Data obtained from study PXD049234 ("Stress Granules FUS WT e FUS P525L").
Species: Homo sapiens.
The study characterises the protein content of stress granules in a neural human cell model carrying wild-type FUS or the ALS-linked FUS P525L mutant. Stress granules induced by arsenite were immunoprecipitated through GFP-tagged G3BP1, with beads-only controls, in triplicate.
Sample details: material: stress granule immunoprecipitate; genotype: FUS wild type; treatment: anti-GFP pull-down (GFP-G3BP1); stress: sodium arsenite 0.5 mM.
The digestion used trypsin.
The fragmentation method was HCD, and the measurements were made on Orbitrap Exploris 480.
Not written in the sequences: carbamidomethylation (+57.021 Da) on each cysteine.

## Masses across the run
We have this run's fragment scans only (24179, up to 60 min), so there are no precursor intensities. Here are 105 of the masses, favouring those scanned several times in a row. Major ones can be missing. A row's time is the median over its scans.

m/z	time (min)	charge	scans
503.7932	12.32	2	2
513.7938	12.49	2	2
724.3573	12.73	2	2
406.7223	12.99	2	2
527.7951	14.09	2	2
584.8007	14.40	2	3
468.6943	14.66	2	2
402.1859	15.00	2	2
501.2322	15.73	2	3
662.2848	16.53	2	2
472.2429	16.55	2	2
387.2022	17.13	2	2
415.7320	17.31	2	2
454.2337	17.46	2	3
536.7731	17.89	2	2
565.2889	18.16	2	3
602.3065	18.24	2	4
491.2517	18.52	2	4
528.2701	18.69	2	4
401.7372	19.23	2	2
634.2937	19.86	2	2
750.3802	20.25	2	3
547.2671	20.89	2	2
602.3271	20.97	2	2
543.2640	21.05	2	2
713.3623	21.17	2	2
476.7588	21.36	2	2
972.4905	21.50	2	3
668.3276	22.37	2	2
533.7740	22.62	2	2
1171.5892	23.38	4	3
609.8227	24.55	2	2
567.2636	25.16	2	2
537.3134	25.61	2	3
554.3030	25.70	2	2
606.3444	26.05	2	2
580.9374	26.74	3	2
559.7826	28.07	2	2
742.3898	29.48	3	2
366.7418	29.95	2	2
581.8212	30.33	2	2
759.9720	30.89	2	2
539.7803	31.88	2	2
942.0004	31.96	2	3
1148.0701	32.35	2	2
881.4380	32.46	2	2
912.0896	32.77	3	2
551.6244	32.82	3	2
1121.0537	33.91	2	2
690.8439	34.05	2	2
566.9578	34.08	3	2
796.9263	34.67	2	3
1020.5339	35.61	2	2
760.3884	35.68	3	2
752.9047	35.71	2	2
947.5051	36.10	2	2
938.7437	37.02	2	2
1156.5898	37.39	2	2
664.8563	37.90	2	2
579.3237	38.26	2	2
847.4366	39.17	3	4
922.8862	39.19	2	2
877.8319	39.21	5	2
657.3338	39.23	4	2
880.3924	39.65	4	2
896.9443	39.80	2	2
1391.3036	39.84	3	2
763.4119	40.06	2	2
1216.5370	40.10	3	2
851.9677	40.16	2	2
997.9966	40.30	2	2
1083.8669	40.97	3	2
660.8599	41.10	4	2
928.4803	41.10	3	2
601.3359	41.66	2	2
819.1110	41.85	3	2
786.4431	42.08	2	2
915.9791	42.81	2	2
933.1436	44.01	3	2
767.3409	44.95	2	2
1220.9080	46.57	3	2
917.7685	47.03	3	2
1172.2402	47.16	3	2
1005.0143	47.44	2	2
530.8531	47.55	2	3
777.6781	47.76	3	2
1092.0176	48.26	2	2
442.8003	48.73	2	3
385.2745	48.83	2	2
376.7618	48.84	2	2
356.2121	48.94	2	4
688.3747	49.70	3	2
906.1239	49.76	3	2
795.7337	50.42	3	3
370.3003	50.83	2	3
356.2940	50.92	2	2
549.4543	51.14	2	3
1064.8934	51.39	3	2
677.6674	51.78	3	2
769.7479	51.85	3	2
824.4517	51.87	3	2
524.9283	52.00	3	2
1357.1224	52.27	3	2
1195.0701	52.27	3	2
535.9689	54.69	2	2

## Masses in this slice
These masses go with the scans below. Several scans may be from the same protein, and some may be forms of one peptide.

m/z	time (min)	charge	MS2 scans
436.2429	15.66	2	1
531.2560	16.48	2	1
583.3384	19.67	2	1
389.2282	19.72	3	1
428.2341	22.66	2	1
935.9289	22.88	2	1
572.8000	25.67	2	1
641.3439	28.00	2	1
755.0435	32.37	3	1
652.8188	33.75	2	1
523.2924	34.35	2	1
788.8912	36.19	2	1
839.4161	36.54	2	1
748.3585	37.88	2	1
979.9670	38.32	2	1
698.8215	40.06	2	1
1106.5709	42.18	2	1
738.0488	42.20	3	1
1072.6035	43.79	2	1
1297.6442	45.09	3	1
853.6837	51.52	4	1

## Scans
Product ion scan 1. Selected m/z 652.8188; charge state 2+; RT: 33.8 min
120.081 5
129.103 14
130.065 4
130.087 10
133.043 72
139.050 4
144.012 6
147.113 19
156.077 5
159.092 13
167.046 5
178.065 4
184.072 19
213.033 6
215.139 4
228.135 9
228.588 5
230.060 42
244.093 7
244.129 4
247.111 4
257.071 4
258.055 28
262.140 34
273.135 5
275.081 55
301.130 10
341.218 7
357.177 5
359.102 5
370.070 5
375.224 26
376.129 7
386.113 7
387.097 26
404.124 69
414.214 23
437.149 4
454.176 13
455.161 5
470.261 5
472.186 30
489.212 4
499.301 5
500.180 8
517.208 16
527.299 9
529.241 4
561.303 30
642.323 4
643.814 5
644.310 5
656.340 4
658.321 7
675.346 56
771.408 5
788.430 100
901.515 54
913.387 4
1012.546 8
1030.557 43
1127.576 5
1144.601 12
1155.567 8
Peak assignments: {"y6": 788.430, "a1": 133.043, "b3": 404.124, "y5": 675.346, "b2": 275.081, "y7": 901.515, "y8": 1030.557, "y2": 262.140, "y4": 561.303, "b2-NH3": 258.055, "y3": 375.224, "b3-NH3": 387.097, "int. INW": 414.214, "y1": 147.113, "b4": 517.208, "y1-H2O": 129.103, "Imm-W": 159.092, "y9": 1144.601, "int. NW": 301.130, "y1-NH3": 130.087, "int. IN": 228.135, "int. IINW": 527.299, "y8-H2O": 1012.546, "b4-NH3": 500.180, "y5-NH3": 658.321, "b3-H2O": 386.113, "int. NE": 244.093, "a3": 376.129, "int. IIN": 341.218, "p-NH3++": 644.310, "p-H2O++": 643.814, "int. NW-CO": 273.135, "y9-NH3": 1127.576, "y6-NH3": 771.408, "int. NEI": 357.177, "int. NEII": 470.261, "a4": 489.212, "int. NWLD": 529.241, "y2-H2O": 244.129, "b7-NH3": 913.387, "b2-H2O": 257.071}
Assignment: CNEIINWLDK
Estimated probability: 99%
From: Heat shock cognate 71 kDa protein (HSPA8, P11142)

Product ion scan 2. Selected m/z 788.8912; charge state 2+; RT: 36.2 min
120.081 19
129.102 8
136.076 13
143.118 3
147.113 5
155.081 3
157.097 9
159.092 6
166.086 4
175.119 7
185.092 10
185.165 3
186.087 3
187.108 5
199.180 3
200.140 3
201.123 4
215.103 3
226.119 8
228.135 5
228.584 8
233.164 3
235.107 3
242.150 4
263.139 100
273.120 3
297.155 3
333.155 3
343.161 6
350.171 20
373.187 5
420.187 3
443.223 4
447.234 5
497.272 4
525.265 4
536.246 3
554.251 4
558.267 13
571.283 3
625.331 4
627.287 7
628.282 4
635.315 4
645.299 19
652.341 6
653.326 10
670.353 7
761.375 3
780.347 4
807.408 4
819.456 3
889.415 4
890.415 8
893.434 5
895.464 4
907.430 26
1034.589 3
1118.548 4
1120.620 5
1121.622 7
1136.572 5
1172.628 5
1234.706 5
Peak assignments: {"y2": 263.139, "y9": 907.430, "y3": 350.171, "Imm-F": 120.081, "int. PGAFGQ": 558.267, "int. SP": 185.092, "b8-NH3": 653.326, "b2": 157.097, "a2": 129.102, "int. GAP": 226.119, "b8": 670.353, "b8-H2O": 652.341, "int. NL": 228.135, "int. PGAF": 373.187, "y9-H2O": 889.415, "b11": 895.464, "y1": 166.086, "b6-NH3": 525.265, "int. LGA": 242.150, "int. GTN": 273.120, "int. PG": 155.081, "int. FGQ": 333.155, "int. FGQS": 420.187, "int. GQ": 186.087, "int. NL-CO": 200.140, "b4-H2O": 297.155}
Assignment: VGGTNLGAPGAFGQSPF
Estimated probability: 90%
From: Far upstream element-binding protein 3 (FUBP3, Q96I24)

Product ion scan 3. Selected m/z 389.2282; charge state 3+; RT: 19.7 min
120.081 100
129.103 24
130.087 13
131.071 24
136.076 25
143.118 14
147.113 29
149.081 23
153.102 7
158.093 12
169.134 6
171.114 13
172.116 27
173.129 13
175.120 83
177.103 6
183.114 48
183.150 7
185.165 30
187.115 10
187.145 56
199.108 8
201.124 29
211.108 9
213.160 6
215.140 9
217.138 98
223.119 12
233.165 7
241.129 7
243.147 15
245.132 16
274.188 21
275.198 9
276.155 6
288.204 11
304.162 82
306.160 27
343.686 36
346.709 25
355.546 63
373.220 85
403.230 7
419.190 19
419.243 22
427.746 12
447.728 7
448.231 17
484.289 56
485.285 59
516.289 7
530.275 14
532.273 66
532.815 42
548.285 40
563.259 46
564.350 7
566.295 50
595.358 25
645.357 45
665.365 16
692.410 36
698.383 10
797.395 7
Peak assignments: {"y3": 373.220, "y1": 175.120, "y9+++": 355.546, "y8++": 484.289, "y9++": 532.815, "a2": 171.114, "y1-NH3": 158.093, "y7++": 427.746, "y3++": 187.115, "y6": 698.383, "b2": 199.108}
Assignment: TPLRPLDPTR
Estimated probability: 99%
From: Eukaryotic translation initiation factor 4 gamma 1 (EIF4G1, Q04637)

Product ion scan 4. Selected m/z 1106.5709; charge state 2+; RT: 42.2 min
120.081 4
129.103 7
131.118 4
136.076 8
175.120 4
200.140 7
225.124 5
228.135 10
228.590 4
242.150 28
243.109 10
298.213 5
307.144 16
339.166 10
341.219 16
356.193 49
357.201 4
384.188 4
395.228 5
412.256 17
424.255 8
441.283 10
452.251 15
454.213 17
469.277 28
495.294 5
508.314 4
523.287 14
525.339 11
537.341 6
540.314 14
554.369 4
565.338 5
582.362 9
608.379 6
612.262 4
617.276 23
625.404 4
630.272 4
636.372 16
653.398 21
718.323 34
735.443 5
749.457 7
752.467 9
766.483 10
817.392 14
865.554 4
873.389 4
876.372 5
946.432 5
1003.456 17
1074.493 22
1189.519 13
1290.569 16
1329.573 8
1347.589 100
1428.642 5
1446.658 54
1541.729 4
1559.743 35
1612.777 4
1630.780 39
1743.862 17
Peak assignments: {"y12": 1347.589, "y13": 1446.658, "b3": 356.193, "y15": 1630.780, "y14": 1559.743, "y5": 718.323, "b4": 469.277, "b2": 242.150, "y4": 617.276, "y9": 1074.493, "b6": 653.398, "y8": 1003.456, "y16": 1743.862, "int. NLLA": 412.256, "y3": 454.213, "y11": 1290.569, "y2": 307.144, "int. NLL": 341.219, "b6-NH3": 636.372, "b4-NH3": 452.251, "y6": 817.392, "y10": 1189.519, "int. QN": 243.109, "a4": 441.283, "b3-NH3": 339.166, "b7": 766.483, "int. NL": 228.135, "b5": 582.362, "Imm-Y": 136.076, "y12-H2O": 1329.573, "y1-H2O": 129.103, "b7-NH3": 749.457, "int. NL-CO": 200.140, "y13-H2O": 1428.642, "b5-NH3": 565.338, "y7": 946.432, "b2-NH3": 225.124, "int. LLA": 298.213, "a6": 625.404, "b8": 865.554, "a5": 554.369, "y14-H2O": 1541.729, "Imm-F": 120.081, "y15-H2O": 1612.777}
Assignment: IQNLLALVGTDAGEVTYFCK
Estimated probability: 99%
From: Coiled-coil domain-containing protein 77 (CCDC77, Q9BR77)

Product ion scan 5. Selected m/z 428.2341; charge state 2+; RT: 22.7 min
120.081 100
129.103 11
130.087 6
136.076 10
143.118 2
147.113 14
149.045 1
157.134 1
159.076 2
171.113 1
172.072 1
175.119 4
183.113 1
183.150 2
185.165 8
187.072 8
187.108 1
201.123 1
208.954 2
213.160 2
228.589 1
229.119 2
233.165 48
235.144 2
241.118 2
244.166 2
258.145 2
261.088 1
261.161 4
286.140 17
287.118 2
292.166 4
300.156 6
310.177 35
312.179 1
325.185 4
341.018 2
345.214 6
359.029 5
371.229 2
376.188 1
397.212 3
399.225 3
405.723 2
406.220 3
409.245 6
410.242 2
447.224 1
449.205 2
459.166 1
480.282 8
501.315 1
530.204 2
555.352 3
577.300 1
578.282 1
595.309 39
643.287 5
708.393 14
Peak assignments: {"Imm-F": 120.081, "a2": 233.165, "y5": 595.309, "y2": 310.177, "int. DAV": 286.140, "y1": 147.113, "y6": 708.393, "y1-H2O": 129.103, "Imm-Y": 136.076, "y4": 480.282, "int. DA": 187.072, "y3": 409.245, "y1-NH3": 130.087, "int. IDA": 300.156, "y2-H2O": 292.166, "b2": 261.161, "int. IDAV": 399.225, "int. DA-CO": 159.076, "int. AV-CO": 143.118, "int. DAVY": 449.205, "int. ID": 229.119, "b3": 376.188, "int. ID-CO": 201.123, "y5-NH3": 578.282, "int. AV": 171.113, "y5-H2O": 577.300, "b4": 447.224}
Assignment: FIDAVYK
Estimated probability: 99%
From: Centrosomal protein of 44 kDa (CEP44, Q9C0F1)

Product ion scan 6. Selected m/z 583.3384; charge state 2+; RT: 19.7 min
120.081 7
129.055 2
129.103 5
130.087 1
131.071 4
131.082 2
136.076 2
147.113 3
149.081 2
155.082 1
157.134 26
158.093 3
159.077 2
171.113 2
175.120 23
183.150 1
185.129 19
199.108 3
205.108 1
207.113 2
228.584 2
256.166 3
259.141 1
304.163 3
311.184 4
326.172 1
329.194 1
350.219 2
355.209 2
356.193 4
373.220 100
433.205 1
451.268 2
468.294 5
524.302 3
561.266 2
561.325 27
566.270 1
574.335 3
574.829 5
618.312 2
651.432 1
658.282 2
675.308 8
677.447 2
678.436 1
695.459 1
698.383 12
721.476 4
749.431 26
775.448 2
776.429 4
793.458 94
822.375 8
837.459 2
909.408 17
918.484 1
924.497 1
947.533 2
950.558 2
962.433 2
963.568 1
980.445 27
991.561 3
The same neutral mass as scan 3, at another charge and at about the same time. The peaks in common include that scan's b2, y1, y3 and y6.
Peak assignments: {"y3": 373.220, "b7": 793.458, "y1": 175.120, "y6": 698.383, "b4": 468.294, "p-NH3++": 574.829, "y3-NH3": 356.193, "b7-NH3": 776.429, "b9": 991.561, "y9-NH3++": 524.302, "b2": 199.108, "y1-NH3": 158.093, "p-H2O++": 574.335, "a2": 171.113, "b7-H2O": 775.448, "b4-NH3": 451.268, "y3-H2O": 355.209, "y7-NH3": 837.459, "y2-NH3": 259.141, "a9": 963.568, "b6": 678.436, "int. PLD": 326.172}
Assignment: TPLRPLDPTR
Estimated probability: 99%
From: Eukaryotic translation initiation factor 4 gamma 1 (EIF4G1, Q04637)
Probable second peptide in the scan: ALASFNQEER/2 at m/z 582.79, with b2 185.129, b3 256.166, y2 304.163, y3 433.205, y4 561.266, y5 675.308, y6 822.375, y7 909.408, y8 980.445

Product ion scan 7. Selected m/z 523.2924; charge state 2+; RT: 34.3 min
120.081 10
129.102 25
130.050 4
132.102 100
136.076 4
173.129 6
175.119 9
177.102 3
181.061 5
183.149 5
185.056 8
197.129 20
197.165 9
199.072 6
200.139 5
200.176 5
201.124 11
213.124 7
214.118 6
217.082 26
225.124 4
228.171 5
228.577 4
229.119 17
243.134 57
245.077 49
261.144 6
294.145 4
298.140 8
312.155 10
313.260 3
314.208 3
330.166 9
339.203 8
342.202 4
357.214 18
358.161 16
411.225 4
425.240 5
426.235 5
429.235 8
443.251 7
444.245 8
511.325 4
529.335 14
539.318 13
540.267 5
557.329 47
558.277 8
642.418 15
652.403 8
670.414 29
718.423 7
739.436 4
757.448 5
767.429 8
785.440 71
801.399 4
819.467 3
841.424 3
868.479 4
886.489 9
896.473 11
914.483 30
Peak assignments: {"y1": 132.102, "b7": 785.440, "y2-H2O": 243.134, "int. DE": 245.077, "b5": 557.329, "b8": 914.483, "b6": 670.414, "int. ES": 217.082, "b3": 357.214, "int. VE": 229.119, "y3-H2O": 358.161, "a6": 642.418, "a5": 529.335, "b5-H2O": 539.318, "b8-H2O": 896.473, "int. SL": 201.124, "int. ESL-H2O": 312.155, "a8": 886.489, "int. ESL": 330.166, "b4": 444.245, "int. VESL": 429.235, "b7-H2O": 767.429, "b6-H2O": 652.403, "b3-H2O": 339.203, "int. ESLL": 443.251, "int. ES-H2O": 199.072, "int. SL-CO": 173.129, "y2": 261.144, "a7": 757.448, "b2": 228.171, "b4-H2O": 426.235, "a2": 200.176, "int. LLD": 342.202, "int. SLL": 314.208}
Assignment: KVESLLDEL
Estimated probability: 99%
From: Alpha-internexin (INA, Q16352)

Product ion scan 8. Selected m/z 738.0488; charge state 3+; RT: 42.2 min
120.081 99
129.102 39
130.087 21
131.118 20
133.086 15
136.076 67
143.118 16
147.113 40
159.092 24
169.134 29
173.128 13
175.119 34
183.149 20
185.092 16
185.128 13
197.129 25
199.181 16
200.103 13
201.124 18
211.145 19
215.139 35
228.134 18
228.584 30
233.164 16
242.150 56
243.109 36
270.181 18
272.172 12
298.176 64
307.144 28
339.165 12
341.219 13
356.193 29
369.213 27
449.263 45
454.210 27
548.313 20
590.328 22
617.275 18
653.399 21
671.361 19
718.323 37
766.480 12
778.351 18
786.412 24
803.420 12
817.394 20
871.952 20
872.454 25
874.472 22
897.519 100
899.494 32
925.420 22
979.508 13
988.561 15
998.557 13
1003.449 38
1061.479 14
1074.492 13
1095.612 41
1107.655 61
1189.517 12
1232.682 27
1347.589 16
Same neutral mass as scan 4, at another charge and at about the same time. The peaks in common include that scan's y3, y4, y5, y6, y8, y9, y10 and y12.
Peak assignments: {"Imm-F": 120.081, "Imm-Y": 136.076, "b2": 242.150, "y1": 147.113, "y1-H2O": 129.102, "y8": 1003.449, "y5": 718.323, "b3": 356.193, "y2": 307.144, "y3": 454.210, "b6": 653.399, "y1-NH3": 130.087, "y6": 817.394, "int. LVG": 270.181, "y4": 617.275, "y12": 1347.589, "int. NLL": 341.219, "y9": 1074.492, "y10": 1189.517, "b7": 766.480, "b3-NH3": 339.165}
Assignment: IQNLLALVGTDAGEVTYFCK
Estimated probability: 99%
From: Coiled-coil domain-containing protein 77 (CCDC77, Q9BR77)

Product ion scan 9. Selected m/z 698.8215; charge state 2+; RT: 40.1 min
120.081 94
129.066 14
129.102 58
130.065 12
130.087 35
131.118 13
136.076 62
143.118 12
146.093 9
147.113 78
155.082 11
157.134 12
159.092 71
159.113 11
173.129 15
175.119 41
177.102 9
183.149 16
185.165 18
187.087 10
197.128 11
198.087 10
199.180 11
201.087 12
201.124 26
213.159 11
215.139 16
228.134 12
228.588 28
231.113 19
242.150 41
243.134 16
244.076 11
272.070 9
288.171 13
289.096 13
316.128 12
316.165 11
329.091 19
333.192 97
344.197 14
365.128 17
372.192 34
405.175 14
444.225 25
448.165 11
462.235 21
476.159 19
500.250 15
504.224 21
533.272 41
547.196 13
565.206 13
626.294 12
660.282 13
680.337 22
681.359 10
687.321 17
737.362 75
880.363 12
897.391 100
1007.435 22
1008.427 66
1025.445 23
Peak assignments: {"y7": 897.391, "y2": 333.192, "Imm-F": 120.081, "y1": 147.113, "y6": 737.362, "Imm-W": 159.092, "y8-NH3": 1008.427, "y1-H2O": 129.102, "int. IQ": 242.150, "y4": 533.272, "y1-NH3": 130.087, "b3": 372.192, "y3-H2O": 444.225, "y8": 1025.445, "y5": 680.337, "y8-H2O": 1007.435, "y8-H2O++": 504.224, "y3": 462.235, "a2": 231.113, "int. CGF": 365.128, "b4": 500.250, "a3": 344.197, "int. GFAE": 405.175, "b5": 660.282, "int. QC": 289.096, "int. EW": 316.128, "y7-NH3": 880.363, "int. AE": 201.087, "y2-NH3": 316.165}
Assignment: [Gln->pyro-Glu]-QFIQCGFAEWK
Estimated probability: 99%
From: Centrosomal protein of 44 kDa (CEP44, Q9C0F1)

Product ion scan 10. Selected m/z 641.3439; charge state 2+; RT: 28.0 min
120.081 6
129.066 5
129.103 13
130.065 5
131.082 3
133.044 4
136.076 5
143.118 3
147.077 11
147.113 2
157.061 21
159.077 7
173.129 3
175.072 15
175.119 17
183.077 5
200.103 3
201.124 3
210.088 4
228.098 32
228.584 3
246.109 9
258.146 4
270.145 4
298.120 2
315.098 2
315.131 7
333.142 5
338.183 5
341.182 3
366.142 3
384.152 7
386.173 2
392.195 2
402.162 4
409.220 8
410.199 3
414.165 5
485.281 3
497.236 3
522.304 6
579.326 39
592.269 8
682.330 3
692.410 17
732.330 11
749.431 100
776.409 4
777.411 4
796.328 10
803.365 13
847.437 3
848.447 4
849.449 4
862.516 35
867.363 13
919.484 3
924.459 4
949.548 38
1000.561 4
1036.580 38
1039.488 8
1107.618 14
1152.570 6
Peak assignments: {"y7": 749.431, "y5": 579.326, "y10": 1036.580, "y9": 949.548, "y8": 862.516, "b3-H2O": 228.098, "b2-H2O": 157.061, "y1": 175.119, "y6": 692.410, "b2": 175.072, "y11": 1107.618, "a2": 147.077, "b3": 246.109, "y3": 409.220, "b4-H2O": 315.131, "int. SA": 159.077, "y4": 522.304, "Imm-Y": 136.076, "y2": 338.183, "b4": 333.142, "b5-H2O": 402.162, "int. SLG": 258.146, "int. SA-CO": 131.082, "int. SL": 201.124, "int. SL-CO": 173.129, "y3-NH3": 392.195}
Assignment: SSASSLGLGLAYR
Estimated probability: 99%
From: Alpha-internexin (INA, Q16352)

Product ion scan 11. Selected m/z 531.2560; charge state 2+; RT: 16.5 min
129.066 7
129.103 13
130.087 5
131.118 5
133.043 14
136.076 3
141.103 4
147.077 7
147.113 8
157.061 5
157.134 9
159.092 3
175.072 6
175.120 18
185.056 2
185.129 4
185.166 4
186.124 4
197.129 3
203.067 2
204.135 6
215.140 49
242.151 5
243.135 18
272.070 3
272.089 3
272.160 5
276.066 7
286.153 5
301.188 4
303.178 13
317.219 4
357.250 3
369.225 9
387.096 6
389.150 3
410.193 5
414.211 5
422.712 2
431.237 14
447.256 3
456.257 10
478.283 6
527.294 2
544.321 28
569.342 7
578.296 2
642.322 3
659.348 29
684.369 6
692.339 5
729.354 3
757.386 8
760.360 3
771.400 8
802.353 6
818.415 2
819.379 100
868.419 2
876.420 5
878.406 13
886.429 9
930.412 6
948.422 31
Peak assignments: {"y6": 819.379, "a2": 215.140, "y7": 948.422, "y5": 659.348, "y4": 544.321, "y1": 175.120, "b2": 243.135, "y3": 431.237, "Imm-C(cam)": 133.043, "y2": 303.178, "int. CD": 276.066, "y7-H2O": 930.412, "y6-NH3": 802.353, "y6++": 410.193, "y2-NH3": 286.153, "int. LQ": 242.151, "y3-NH3": 414.211, "int. CDL": 389.150, "y5-NH3": 642.322, "y4-NH3": 527.294}
Assignment: LECDLQQR
Estimated probability: 99%
From: Coiled-coil domain-containing protein 77 (CCDC77, Q9BR77)

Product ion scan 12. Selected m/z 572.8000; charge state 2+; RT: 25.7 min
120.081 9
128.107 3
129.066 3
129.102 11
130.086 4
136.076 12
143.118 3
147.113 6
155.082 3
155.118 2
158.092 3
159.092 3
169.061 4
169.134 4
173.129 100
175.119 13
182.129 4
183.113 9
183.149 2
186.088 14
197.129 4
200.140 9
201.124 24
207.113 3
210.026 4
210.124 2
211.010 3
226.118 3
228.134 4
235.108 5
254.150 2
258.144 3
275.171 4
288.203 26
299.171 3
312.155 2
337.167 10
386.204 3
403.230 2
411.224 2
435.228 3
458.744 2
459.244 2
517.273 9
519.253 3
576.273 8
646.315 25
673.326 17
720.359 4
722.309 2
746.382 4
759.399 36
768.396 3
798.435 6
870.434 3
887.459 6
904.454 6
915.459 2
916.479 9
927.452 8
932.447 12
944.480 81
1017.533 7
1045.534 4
Peak assignments: {"a2": 173.129, "y8": 944.480, "y6": 759.399, "y2": 288.203, "y5": 646.315, "b2": 201.124, "int. GQ": 186.088, "y1": 175.119, "b2-H2O": 183.113, "y4": 517.273, "y8-NH3": 927.452, "y7": 887.459, "b3": 258.144, "int. IGQ": 299.171, "y7-NH3": 870.434, "y1-NH3": 158.092, "y7-H2O++": 435.228, "b4": 386.204, "y3": 403.230}
Assignment: SIGQLENDLR
Estimated probability: 99%
From: Alpha-internexin (INA, Q16352)

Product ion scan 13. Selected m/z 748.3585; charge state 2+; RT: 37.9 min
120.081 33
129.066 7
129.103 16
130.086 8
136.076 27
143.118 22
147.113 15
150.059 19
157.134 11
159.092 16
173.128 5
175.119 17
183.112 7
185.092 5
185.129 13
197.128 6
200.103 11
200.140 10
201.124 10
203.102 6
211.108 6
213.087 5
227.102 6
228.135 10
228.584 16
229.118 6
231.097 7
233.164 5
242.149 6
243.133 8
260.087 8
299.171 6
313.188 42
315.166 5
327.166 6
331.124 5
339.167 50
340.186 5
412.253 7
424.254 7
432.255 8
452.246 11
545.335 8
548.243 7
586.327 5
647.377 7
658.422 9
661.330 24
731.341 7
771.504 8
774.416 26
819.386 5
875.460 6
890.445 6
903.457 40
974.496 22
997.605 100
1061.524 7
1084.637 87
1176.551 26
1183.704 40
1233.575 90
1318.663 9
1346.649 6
Peak assignments: {"b11": 1233.575, "b7": 903.457, "Imm-F": 120.081, "b10": 1176.551, "b6": 774.416, "b5": 661.330, "b8": 974.496, "y1": 150.059, "a12": 1318.663, "int. SDG": 260.087, "b9": 1061.524, "b4": 548.243, "a7": 875.460, "b12": 1346.649, "int. ASDG": 331.124}
Assignment: RFDEILEASDGIM
Estimated probability: 99%
From: Pyruvate kinase PKM (PKM, P14618)

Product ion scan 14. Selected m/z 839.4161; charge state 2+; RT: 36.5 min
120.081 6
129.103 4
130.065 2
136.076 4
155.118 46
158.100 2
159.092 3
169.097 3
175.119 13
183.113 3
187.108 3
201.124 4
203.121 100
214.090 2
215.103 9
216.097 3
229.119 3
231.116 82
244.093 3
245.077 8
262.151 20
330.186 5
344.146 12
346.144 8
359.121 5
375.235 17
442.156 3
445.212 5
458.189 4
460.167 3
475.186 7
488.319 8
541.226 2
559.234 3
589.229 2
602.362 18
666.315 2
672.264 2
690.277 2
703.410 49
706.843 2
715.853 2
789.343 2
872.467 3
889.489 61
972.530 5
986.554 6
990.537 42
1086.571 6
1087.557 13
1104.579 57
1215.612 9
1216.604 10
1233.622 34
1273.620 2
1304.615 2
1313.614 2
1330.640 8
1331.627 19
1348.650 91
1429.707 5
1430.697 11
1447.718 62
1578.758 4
Peak assignments: {"a2": 203.121, "y11": 1348.650, "b2": 231.116, "y12": 1447.718, "y7": 889.489, "y9": 1104.579, "y6": 703.410, "y8": 990.537, "y10": 1233.622, "y2": 262.151, "y11-NH3": 1331.627, "y5": 602.362, "y3": 375.235, "y1": 175.119, "y9-NH3": 1087.557, "int. VDE": 344.146, "y12-NH3": 1430.697, "y10-NH3": 1216.604, "y10-H2O": 1215.612, "int. VD": 215.103, "int. MVD": 346.144, "y11-H2O": 1330.640, "y4": 488.319, "int. DE": 245.077, "int. MVDE": 475.186, "y9-H2O": 1086.571, "y12-H2O": 1429.707, "b4": 445.212, "y8-H2O": 972.530, "b3": 330.186, "int. DEN": 359.121, "int. LS": 201.124, "y13": 1578.758, "int. VDEN": 458.189, "int. VD-CO": 187.108, "int. DENT": 460.167, "Imm-W": 159.092, "int. EN": 244.093, "y7-NH3": 872.467, "int. NT": 216.097, "int. LS-H2O": 183.113, "y11-NH3++": 666.315, "b7": 789.343, "y12-NH3++": 715.853}
Assignment: VMVDENTWTNLLSR
Estimated probability: 99%
From: Centrosomal protein of 44 kDa (CEP44, Q9C0F1)

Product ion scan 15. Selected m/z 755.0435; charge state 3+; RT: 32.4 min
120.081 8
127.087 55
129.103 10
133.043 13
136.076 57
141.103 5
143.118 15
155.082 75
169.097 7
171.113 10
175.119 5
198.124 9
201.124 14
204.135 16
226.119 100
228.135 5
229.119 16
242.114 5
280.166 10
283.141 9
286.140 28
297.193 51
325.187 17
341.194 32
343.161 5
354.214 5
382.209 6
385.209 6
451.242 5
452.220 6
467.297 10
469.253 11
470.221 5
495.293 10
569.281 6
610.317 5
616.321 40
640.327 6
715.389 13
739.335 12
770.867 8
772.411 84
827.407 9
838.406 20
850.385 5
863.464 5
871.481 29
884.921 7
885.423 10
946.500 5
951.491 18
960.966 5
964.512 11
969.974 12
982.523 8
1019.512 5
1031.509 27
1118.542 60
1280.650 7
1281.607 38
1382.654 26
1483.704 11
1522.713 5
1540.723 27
Peak assignments: {"b3": 226.119, "y7": 772.411, "b2": 155.082, "y10": 1118.542, "Imm-Y": 136.076, "a2": 127.087, "a4": 297.193, "y5": 616.321, "y11": 1281.607, "y3": 341.194, "y8": 871.481, "int. GID": 286.140, "y14": 1540.723, "y9": 1031.509, "y12": 1382.654, "b4": 325.187, "y2": 204.135, "int. ID": 229.119, "int. AV-CO": 143.118, "int. ID-CO": 201.124, "Imm-C(cam)": 133.043, "y6": 715.389, "y18++": 969.974, "b11-H2O": 964.512, "y4": 469.253, "y13": 1483.704, "y1-H2O": 129.103, "y16++ iso1": 885.423, "b6": 495.293, "int. AV": 171.113, "a6": 467.297, "a3": 198.124, "y15++": 827.407, "y14++": 770.867, "Imm-F": 120.081, "b11": 982.523, "y16++": 884.921, "int. PA": 169.097, "b5": 382.209, "int. VGID": 385.209, "b7": 610.317, "y19++": 1019.512, "y14-H2O": 1522.713, "a5": 354.214, "y18-H2O++": 960.966, "b10-H2O": 863.464, "y4-H2O": 451.242, "int. AVG": 228.135, "int. PA-CO": 141.103}
Assignment: GPAVGIDLGTTYSCVGVFQHGK
Estimated probability: 99%
From: Heat shock cognate 71 kDa protein (HSPA8, P11142)

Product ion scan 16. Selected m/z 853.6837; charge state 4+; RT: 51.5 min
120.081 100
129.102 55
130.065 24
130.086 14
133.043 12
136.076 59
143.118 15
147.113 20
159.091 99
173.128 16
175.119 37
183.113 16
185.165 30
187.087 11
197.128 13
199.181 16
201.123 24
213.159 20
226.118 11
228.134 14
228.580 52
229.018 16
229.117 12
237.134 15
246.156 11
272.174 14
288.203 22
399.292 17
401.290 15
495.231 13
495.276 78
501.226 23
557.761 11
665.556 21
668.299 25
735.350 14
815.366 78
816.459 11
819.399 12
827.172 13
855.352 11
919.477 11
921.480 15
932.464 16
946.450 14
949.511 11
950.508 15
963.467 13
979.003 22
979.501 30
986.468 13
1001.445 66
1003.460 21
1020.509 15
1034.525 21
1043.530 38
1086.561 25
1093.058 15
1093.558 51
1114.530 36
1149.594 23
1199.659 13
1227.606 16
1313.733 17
Peak assignments: {"Imm-F": 120.081, "Imm-W": 159.091, "b8": 815.366, "b9": 1001.445, "Imm-Y": 136.076, "y1-H2O": 129.102, "y17++": 1043.530, "b10": 1114.530, "int. LV-CO": 185.165, "y16++ iso1": 979.501, "b7": 668.299, "y8": 1086.561, "int. VE-CO": 201.123, "y19++": 1149.594, "b9++": 501.226, "y16++": 979.003, "y17-H2O++": 1034.525, "y1": 147.113, "int. LV": 213.159, "b11": 1227.606, "y15++": 921.480, "y18++": 1093.058, "b2": 237.134, "y1-NH3": 130.086, "y9": 1199.659, "int. VE": 229.117, "b10++": 557.761, "y7": 949.511}
Assignment: VHGSSEAFWILVEDVDSEVILHHEYFLLK
Estimated probability: 90%
From: U5 small nuclear ribonucleoprotein 200 kDa helicase (SNRNP200, O75643)

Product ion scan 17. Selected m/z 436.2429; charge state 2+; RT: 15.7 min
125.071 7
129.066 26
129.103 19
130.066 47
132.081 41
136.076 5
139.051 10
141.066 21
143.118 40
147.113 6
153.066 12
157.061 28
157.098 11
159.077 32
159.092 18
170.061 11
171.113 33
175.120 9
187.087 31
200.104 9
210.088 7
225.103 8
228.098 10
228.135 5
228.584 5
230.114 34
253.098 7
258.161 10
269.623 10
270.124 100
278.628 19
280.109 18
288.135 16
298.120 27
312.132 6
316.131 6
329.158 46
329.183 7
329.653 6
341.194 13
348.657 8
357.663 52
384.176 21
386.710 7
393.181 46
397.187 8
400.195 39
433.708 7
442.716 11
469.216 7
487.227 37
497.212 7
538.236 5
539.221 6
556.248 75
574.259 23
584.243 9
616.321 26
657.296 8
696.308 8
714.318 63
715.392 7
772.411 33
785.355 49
Against scan 15, this peptide measures about 1391.64 Da lighter. The peaks in common include scan 15's y3, y5, y6 and y7.
Peak assignments: {"y7": 772.411, "y5": 616.321, "a2": 129.103, "y3": 341.194, "b2": 157.098, "y6": 715.392, "y7++": 386.710, "y1": 147.113}
Assignment: VGVFQHGK
Estimated probability: 65%
Alternatives: none of these, 35%
From: Heat shock cognate 71 kDa protein (HSPA8, P11142) (or a close relative), if the peptide is right

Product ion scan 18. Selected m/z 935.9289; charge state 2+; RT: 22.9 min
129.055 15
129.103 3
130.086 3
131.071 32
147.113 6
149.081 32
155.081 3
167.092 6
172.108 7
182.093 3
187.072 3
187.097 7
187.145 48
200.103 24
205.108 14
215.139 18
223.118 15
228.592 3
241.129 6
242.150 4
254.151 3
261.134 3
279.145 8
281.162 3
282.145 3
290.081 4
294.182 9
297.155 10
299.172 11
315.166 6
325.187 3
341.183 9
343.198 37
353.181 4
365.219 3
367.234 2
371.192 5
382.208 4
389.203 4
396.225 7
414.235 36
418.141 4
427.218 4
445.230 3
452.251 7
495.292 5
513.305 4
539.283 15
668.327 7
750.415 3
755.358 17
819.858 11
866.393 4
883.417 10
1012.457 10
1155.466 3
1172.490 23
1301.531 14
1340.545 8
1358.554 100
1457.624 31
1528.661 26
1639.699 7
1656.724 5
Peak assignments: {"y12": 1358.554, "a2": 187.145, "b3": 343.198, "b4": 414.235, "y13": 1457.624, "y14": 1528.661, "int. QA": 200.103, "y10": 1172.490, "b2": 215.139, "y7": 755.358, "y5": 539.283, "y11": 1301.531, "int. QAV": 299.172, "y15-H2O++": 819.858, "y9": 1012.457, "y8": 883.417, "y2": 294.182, "y12-H2O": 1340.545, "y4": 452.251, "int. QA-CO": 172.108, "y6": 668.327, "b4-H2O": 396.225, "y15-NH3": 1639.699, "y1": 147.113, "b5-H2O": 495.292, "y15": 1656.724, "int. IQ": 242.150, "y8-NH3": 866.393, "b5": 513.305, "int. CEQ": 418.141, "int. EC": 290.081, "y3": 365.219, "y1-H2O": 129.103, "y1-NH3": 130.086, "int. GE": 187.072, "y10-NH3": 1155.466, "b3-H2O": 325.187}
Assignment: TIQAVGECEQSESSAFK
Estimated probability: 99%
From: Coiled-coil domain-containing protein 77 (CCDC77, Q9BR77)

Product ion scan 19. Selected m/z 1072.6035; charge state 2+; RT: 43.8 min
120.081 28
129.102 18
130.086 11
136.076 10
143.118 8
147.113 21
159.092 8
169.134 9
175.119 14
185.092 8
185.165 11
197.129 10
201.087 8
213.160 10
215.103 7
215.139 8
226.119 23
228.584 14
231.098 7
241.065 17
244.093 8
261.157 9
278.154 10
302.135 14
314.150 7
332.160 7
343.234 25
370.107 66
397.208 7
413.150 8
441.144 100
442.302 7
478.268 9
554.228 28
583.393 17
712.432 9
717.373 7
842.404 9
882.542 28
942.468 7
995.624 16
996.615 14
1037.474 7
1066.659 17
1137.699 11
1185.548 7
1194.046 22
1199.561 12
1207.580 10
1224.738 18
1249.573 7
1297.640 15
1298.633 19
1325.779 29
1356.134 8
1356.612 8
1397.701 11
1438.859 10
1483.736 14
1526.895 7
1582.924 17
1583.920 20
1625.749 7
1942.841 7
Peak assignments: {"y13": 1325.779, "Imm-F": 120.081, "y8": 882.542, "y16 iso1": 1583.920, "y12": 1224.738, "y5": 583.393, "y16": 1582.924, "y10": 1066.659, "y9": 995.624, "y1": 175.119, "y11": 1137.699, "y14": 1438.859, "y6": 712.432, "b4-H2O": 397.208, "b2": 215.103}
Assignment: VDVTFGSLTSAALGLEPVVLR
Estimated probability: 99%
From: HAUS augmin-like complex subunit 5 (HAUS5, O94927)
Probable second peptide in the scan: GLPQLGTLGAGNHYAEIQVVDEIFNEYAAK/3 at m/z 1073.21, with y1 147.113, y7 842.404, y10 1199.561, y11 1298.633, y12 1397.701

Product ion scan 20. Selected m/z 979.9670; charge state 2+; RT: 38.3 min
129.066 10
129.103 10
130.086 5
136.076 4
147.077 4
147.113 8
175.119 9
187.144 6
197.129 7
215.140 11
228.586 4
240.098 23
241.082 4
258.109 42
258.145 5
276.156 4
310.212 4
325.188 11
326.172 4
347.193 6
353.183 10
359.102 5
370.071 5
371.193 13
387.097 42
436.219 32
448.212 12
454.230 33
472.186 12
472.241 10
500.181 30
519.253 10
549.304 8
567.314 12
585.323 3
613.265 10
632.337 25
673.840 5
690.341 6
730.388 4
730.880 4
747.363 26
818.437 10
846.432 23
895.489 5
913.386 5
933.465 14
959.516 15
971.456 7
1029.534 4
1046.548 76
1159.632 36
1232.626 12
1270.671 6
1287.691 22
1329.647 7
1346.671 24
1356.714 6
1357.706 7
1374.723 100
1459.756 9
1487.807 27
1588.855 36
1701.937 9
Peak assignments: {"y9": 1046.548, "b3": 387.097, "b4": 500.181, "y11": 1346.671, "y8": 933.465, "a4": 472.186, "y10": 1232.626, "b5": 613.265, "y7": 818.437, "y1-H2O": 129.103, "y12": 1459.756, "y1": 147.113, "y11-NH3": 1329.647, "p-NH3++": 971.456, "y6": 690.341, "y3": 347.193, "y11++": 673.840, "a3": 359.102, "b3-NH3": 370.071, "b7": 913.386, "y1-NH3": 130.086, "y2-H2O": 258.145, "y2": 276.156, "y12++": 730.388}
Assignment: CN[Ammonia-loss]EIINWLDKNQTAEK
Estimated probability: 75%
Alternatives: none of these, 25%
From: Heat shock cognate 71 kDa protein (HSPA8, P11142), if the peptide is right

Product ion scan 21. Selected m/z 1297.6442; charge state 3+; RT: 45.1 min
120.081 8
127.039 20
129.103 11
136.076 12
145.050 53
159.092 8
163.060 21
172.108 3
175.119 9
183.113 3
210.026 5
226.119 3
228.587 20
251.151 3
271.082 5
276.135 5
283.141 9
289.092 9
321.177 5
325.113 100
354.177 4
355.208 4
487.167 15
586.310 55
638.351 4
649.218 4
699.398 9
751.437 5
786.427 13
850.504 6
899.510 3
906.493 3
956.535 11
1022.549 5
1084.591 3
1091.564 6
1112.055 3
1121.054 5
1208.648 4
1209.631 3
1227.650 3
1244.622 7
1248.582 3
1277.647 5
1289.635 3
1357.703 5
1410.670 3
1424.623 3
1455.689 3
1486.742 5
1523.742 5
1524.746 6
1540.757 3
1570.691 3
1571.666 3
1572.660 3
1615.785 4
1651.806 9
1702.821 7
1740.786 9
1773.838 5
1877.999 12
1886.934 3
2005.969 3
Peak assignments: {"y4": 586.310, "y6": 786.427, "y8": 956.535, "int. QPG": 283.141, "b14": 1651.806, "y5": 699.398, "y1": 175.119, "Imm-W": 159.092, "y10": 1244.622, "y14": 1702.821, "b13 iso1": 1524.746, "b8": 850.504, "b10": 1022.549, "b7": 751.437, "b13": 1523.742, "y12": 1486.742, "y11": 1357.703, "b6": 638.351, "y13": 1615.785, "b11": 1208.648, "int. PGQA": 354.177, "y7": 899.510, "y16": 1886.934, "y9": 1084.591, "y20-NH3++": 1112.055}
Assignment: IPELQGIVGDWWEQPGQAALSEELCQGLSLPQWR
Estimated probability: 99%
From: HAUS augmin-like complex subunit 5 (HAUS5, O94927)

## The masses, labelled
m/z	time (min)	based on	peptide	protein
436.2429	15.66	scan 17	VGVFQHGK (uncertain)	HSPA8 (or a close relative), if the peptide is right
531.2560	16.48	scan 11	LECDLQQR	CCDC77
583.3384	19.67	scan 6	TPLRPLDPTR	EIF4G1
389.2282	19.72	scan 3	TPLRPLDPTR	EIF4G1
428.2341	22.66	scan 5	FIDAVYK	CEP44
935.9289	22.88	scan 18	TIQAVGECEQSESSAFK	CCDC77
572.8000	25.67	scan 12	SIGQLENDLR	INA
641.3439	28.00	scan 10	SSASSLGLGLAYR	INA
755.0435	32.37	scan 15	GPAVGIDLGTTYSCVGVFQHGK	HSPA8
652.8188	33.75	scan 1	CNEIINWLDK	HSPA8
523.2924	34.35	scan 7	KVESLLDEL	INA
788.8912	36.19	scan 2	VGGTNLGAPGAFGQSPF	FUBP3
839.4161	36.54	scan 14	VMVDENTWTNLLSR	CEP44
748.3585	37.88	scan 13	RFDEILEASDGIM	PKM
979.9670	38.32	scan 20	CN[Ammonia-loss]EIINWLDKNQTAEK (uncertain)	HSPA8, if the peptide is right
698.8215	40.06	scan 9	[Gln->pyro-Glu]-QFIQCGFAEWK	CEP44
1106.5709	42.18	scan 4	IQNLLALVGTDAGEVTYFCK	CCDC77
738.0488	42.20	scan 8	IQNLLALVGTDAGEVTYFCK	CCDC77
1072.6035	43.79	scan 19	VDVTFGSLTSAALGLEPVVLR	HAUS5
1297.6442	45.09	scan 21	IPELQGIVGDWWEQPGQAALSEELCQGLSLPQWR	HAUS5
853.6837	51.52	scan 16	VHGSSEAFWILVEDVDSEVILHHEYFLLK	SNRNP200

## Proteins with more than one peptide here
- Scans 1 and 15: 2 peptides of Heat shock cognate 71 kDa protein (HSPA8, P11142). These scans cover residues 4-25 and 574-583 of its 646 residues. Scans 17 and 20 may belong here too.
- Scans 4, 8, 11 and 18: 3 peptides of Coiled-coil domain-containing protein 77 (CCDC77, Q9BR77). These scans cover residues 93-100, 146-165 and 177-193 of its 488 residues.
- Scans 5, 9 and 14: 3 peptides of Centrosomal protein of 44 kDa (CEP44, Q9C0F1). These scans cover residues 73-79, 95-105 and 269-282 of its 390 residues.
- Scans 7, 10 and 12: 3 peptides of Alpha-internexin (INA, Q16352). These scans cover residues 55-67, 216-224 and 357-366 of its 499 residues.
- Scans 19 and 21: 2 peptides of HAUS augmin-like complex subunit 5 (HAUS5, O94927). These scans cover residues 166-186 and 585-618 of its 633 residues.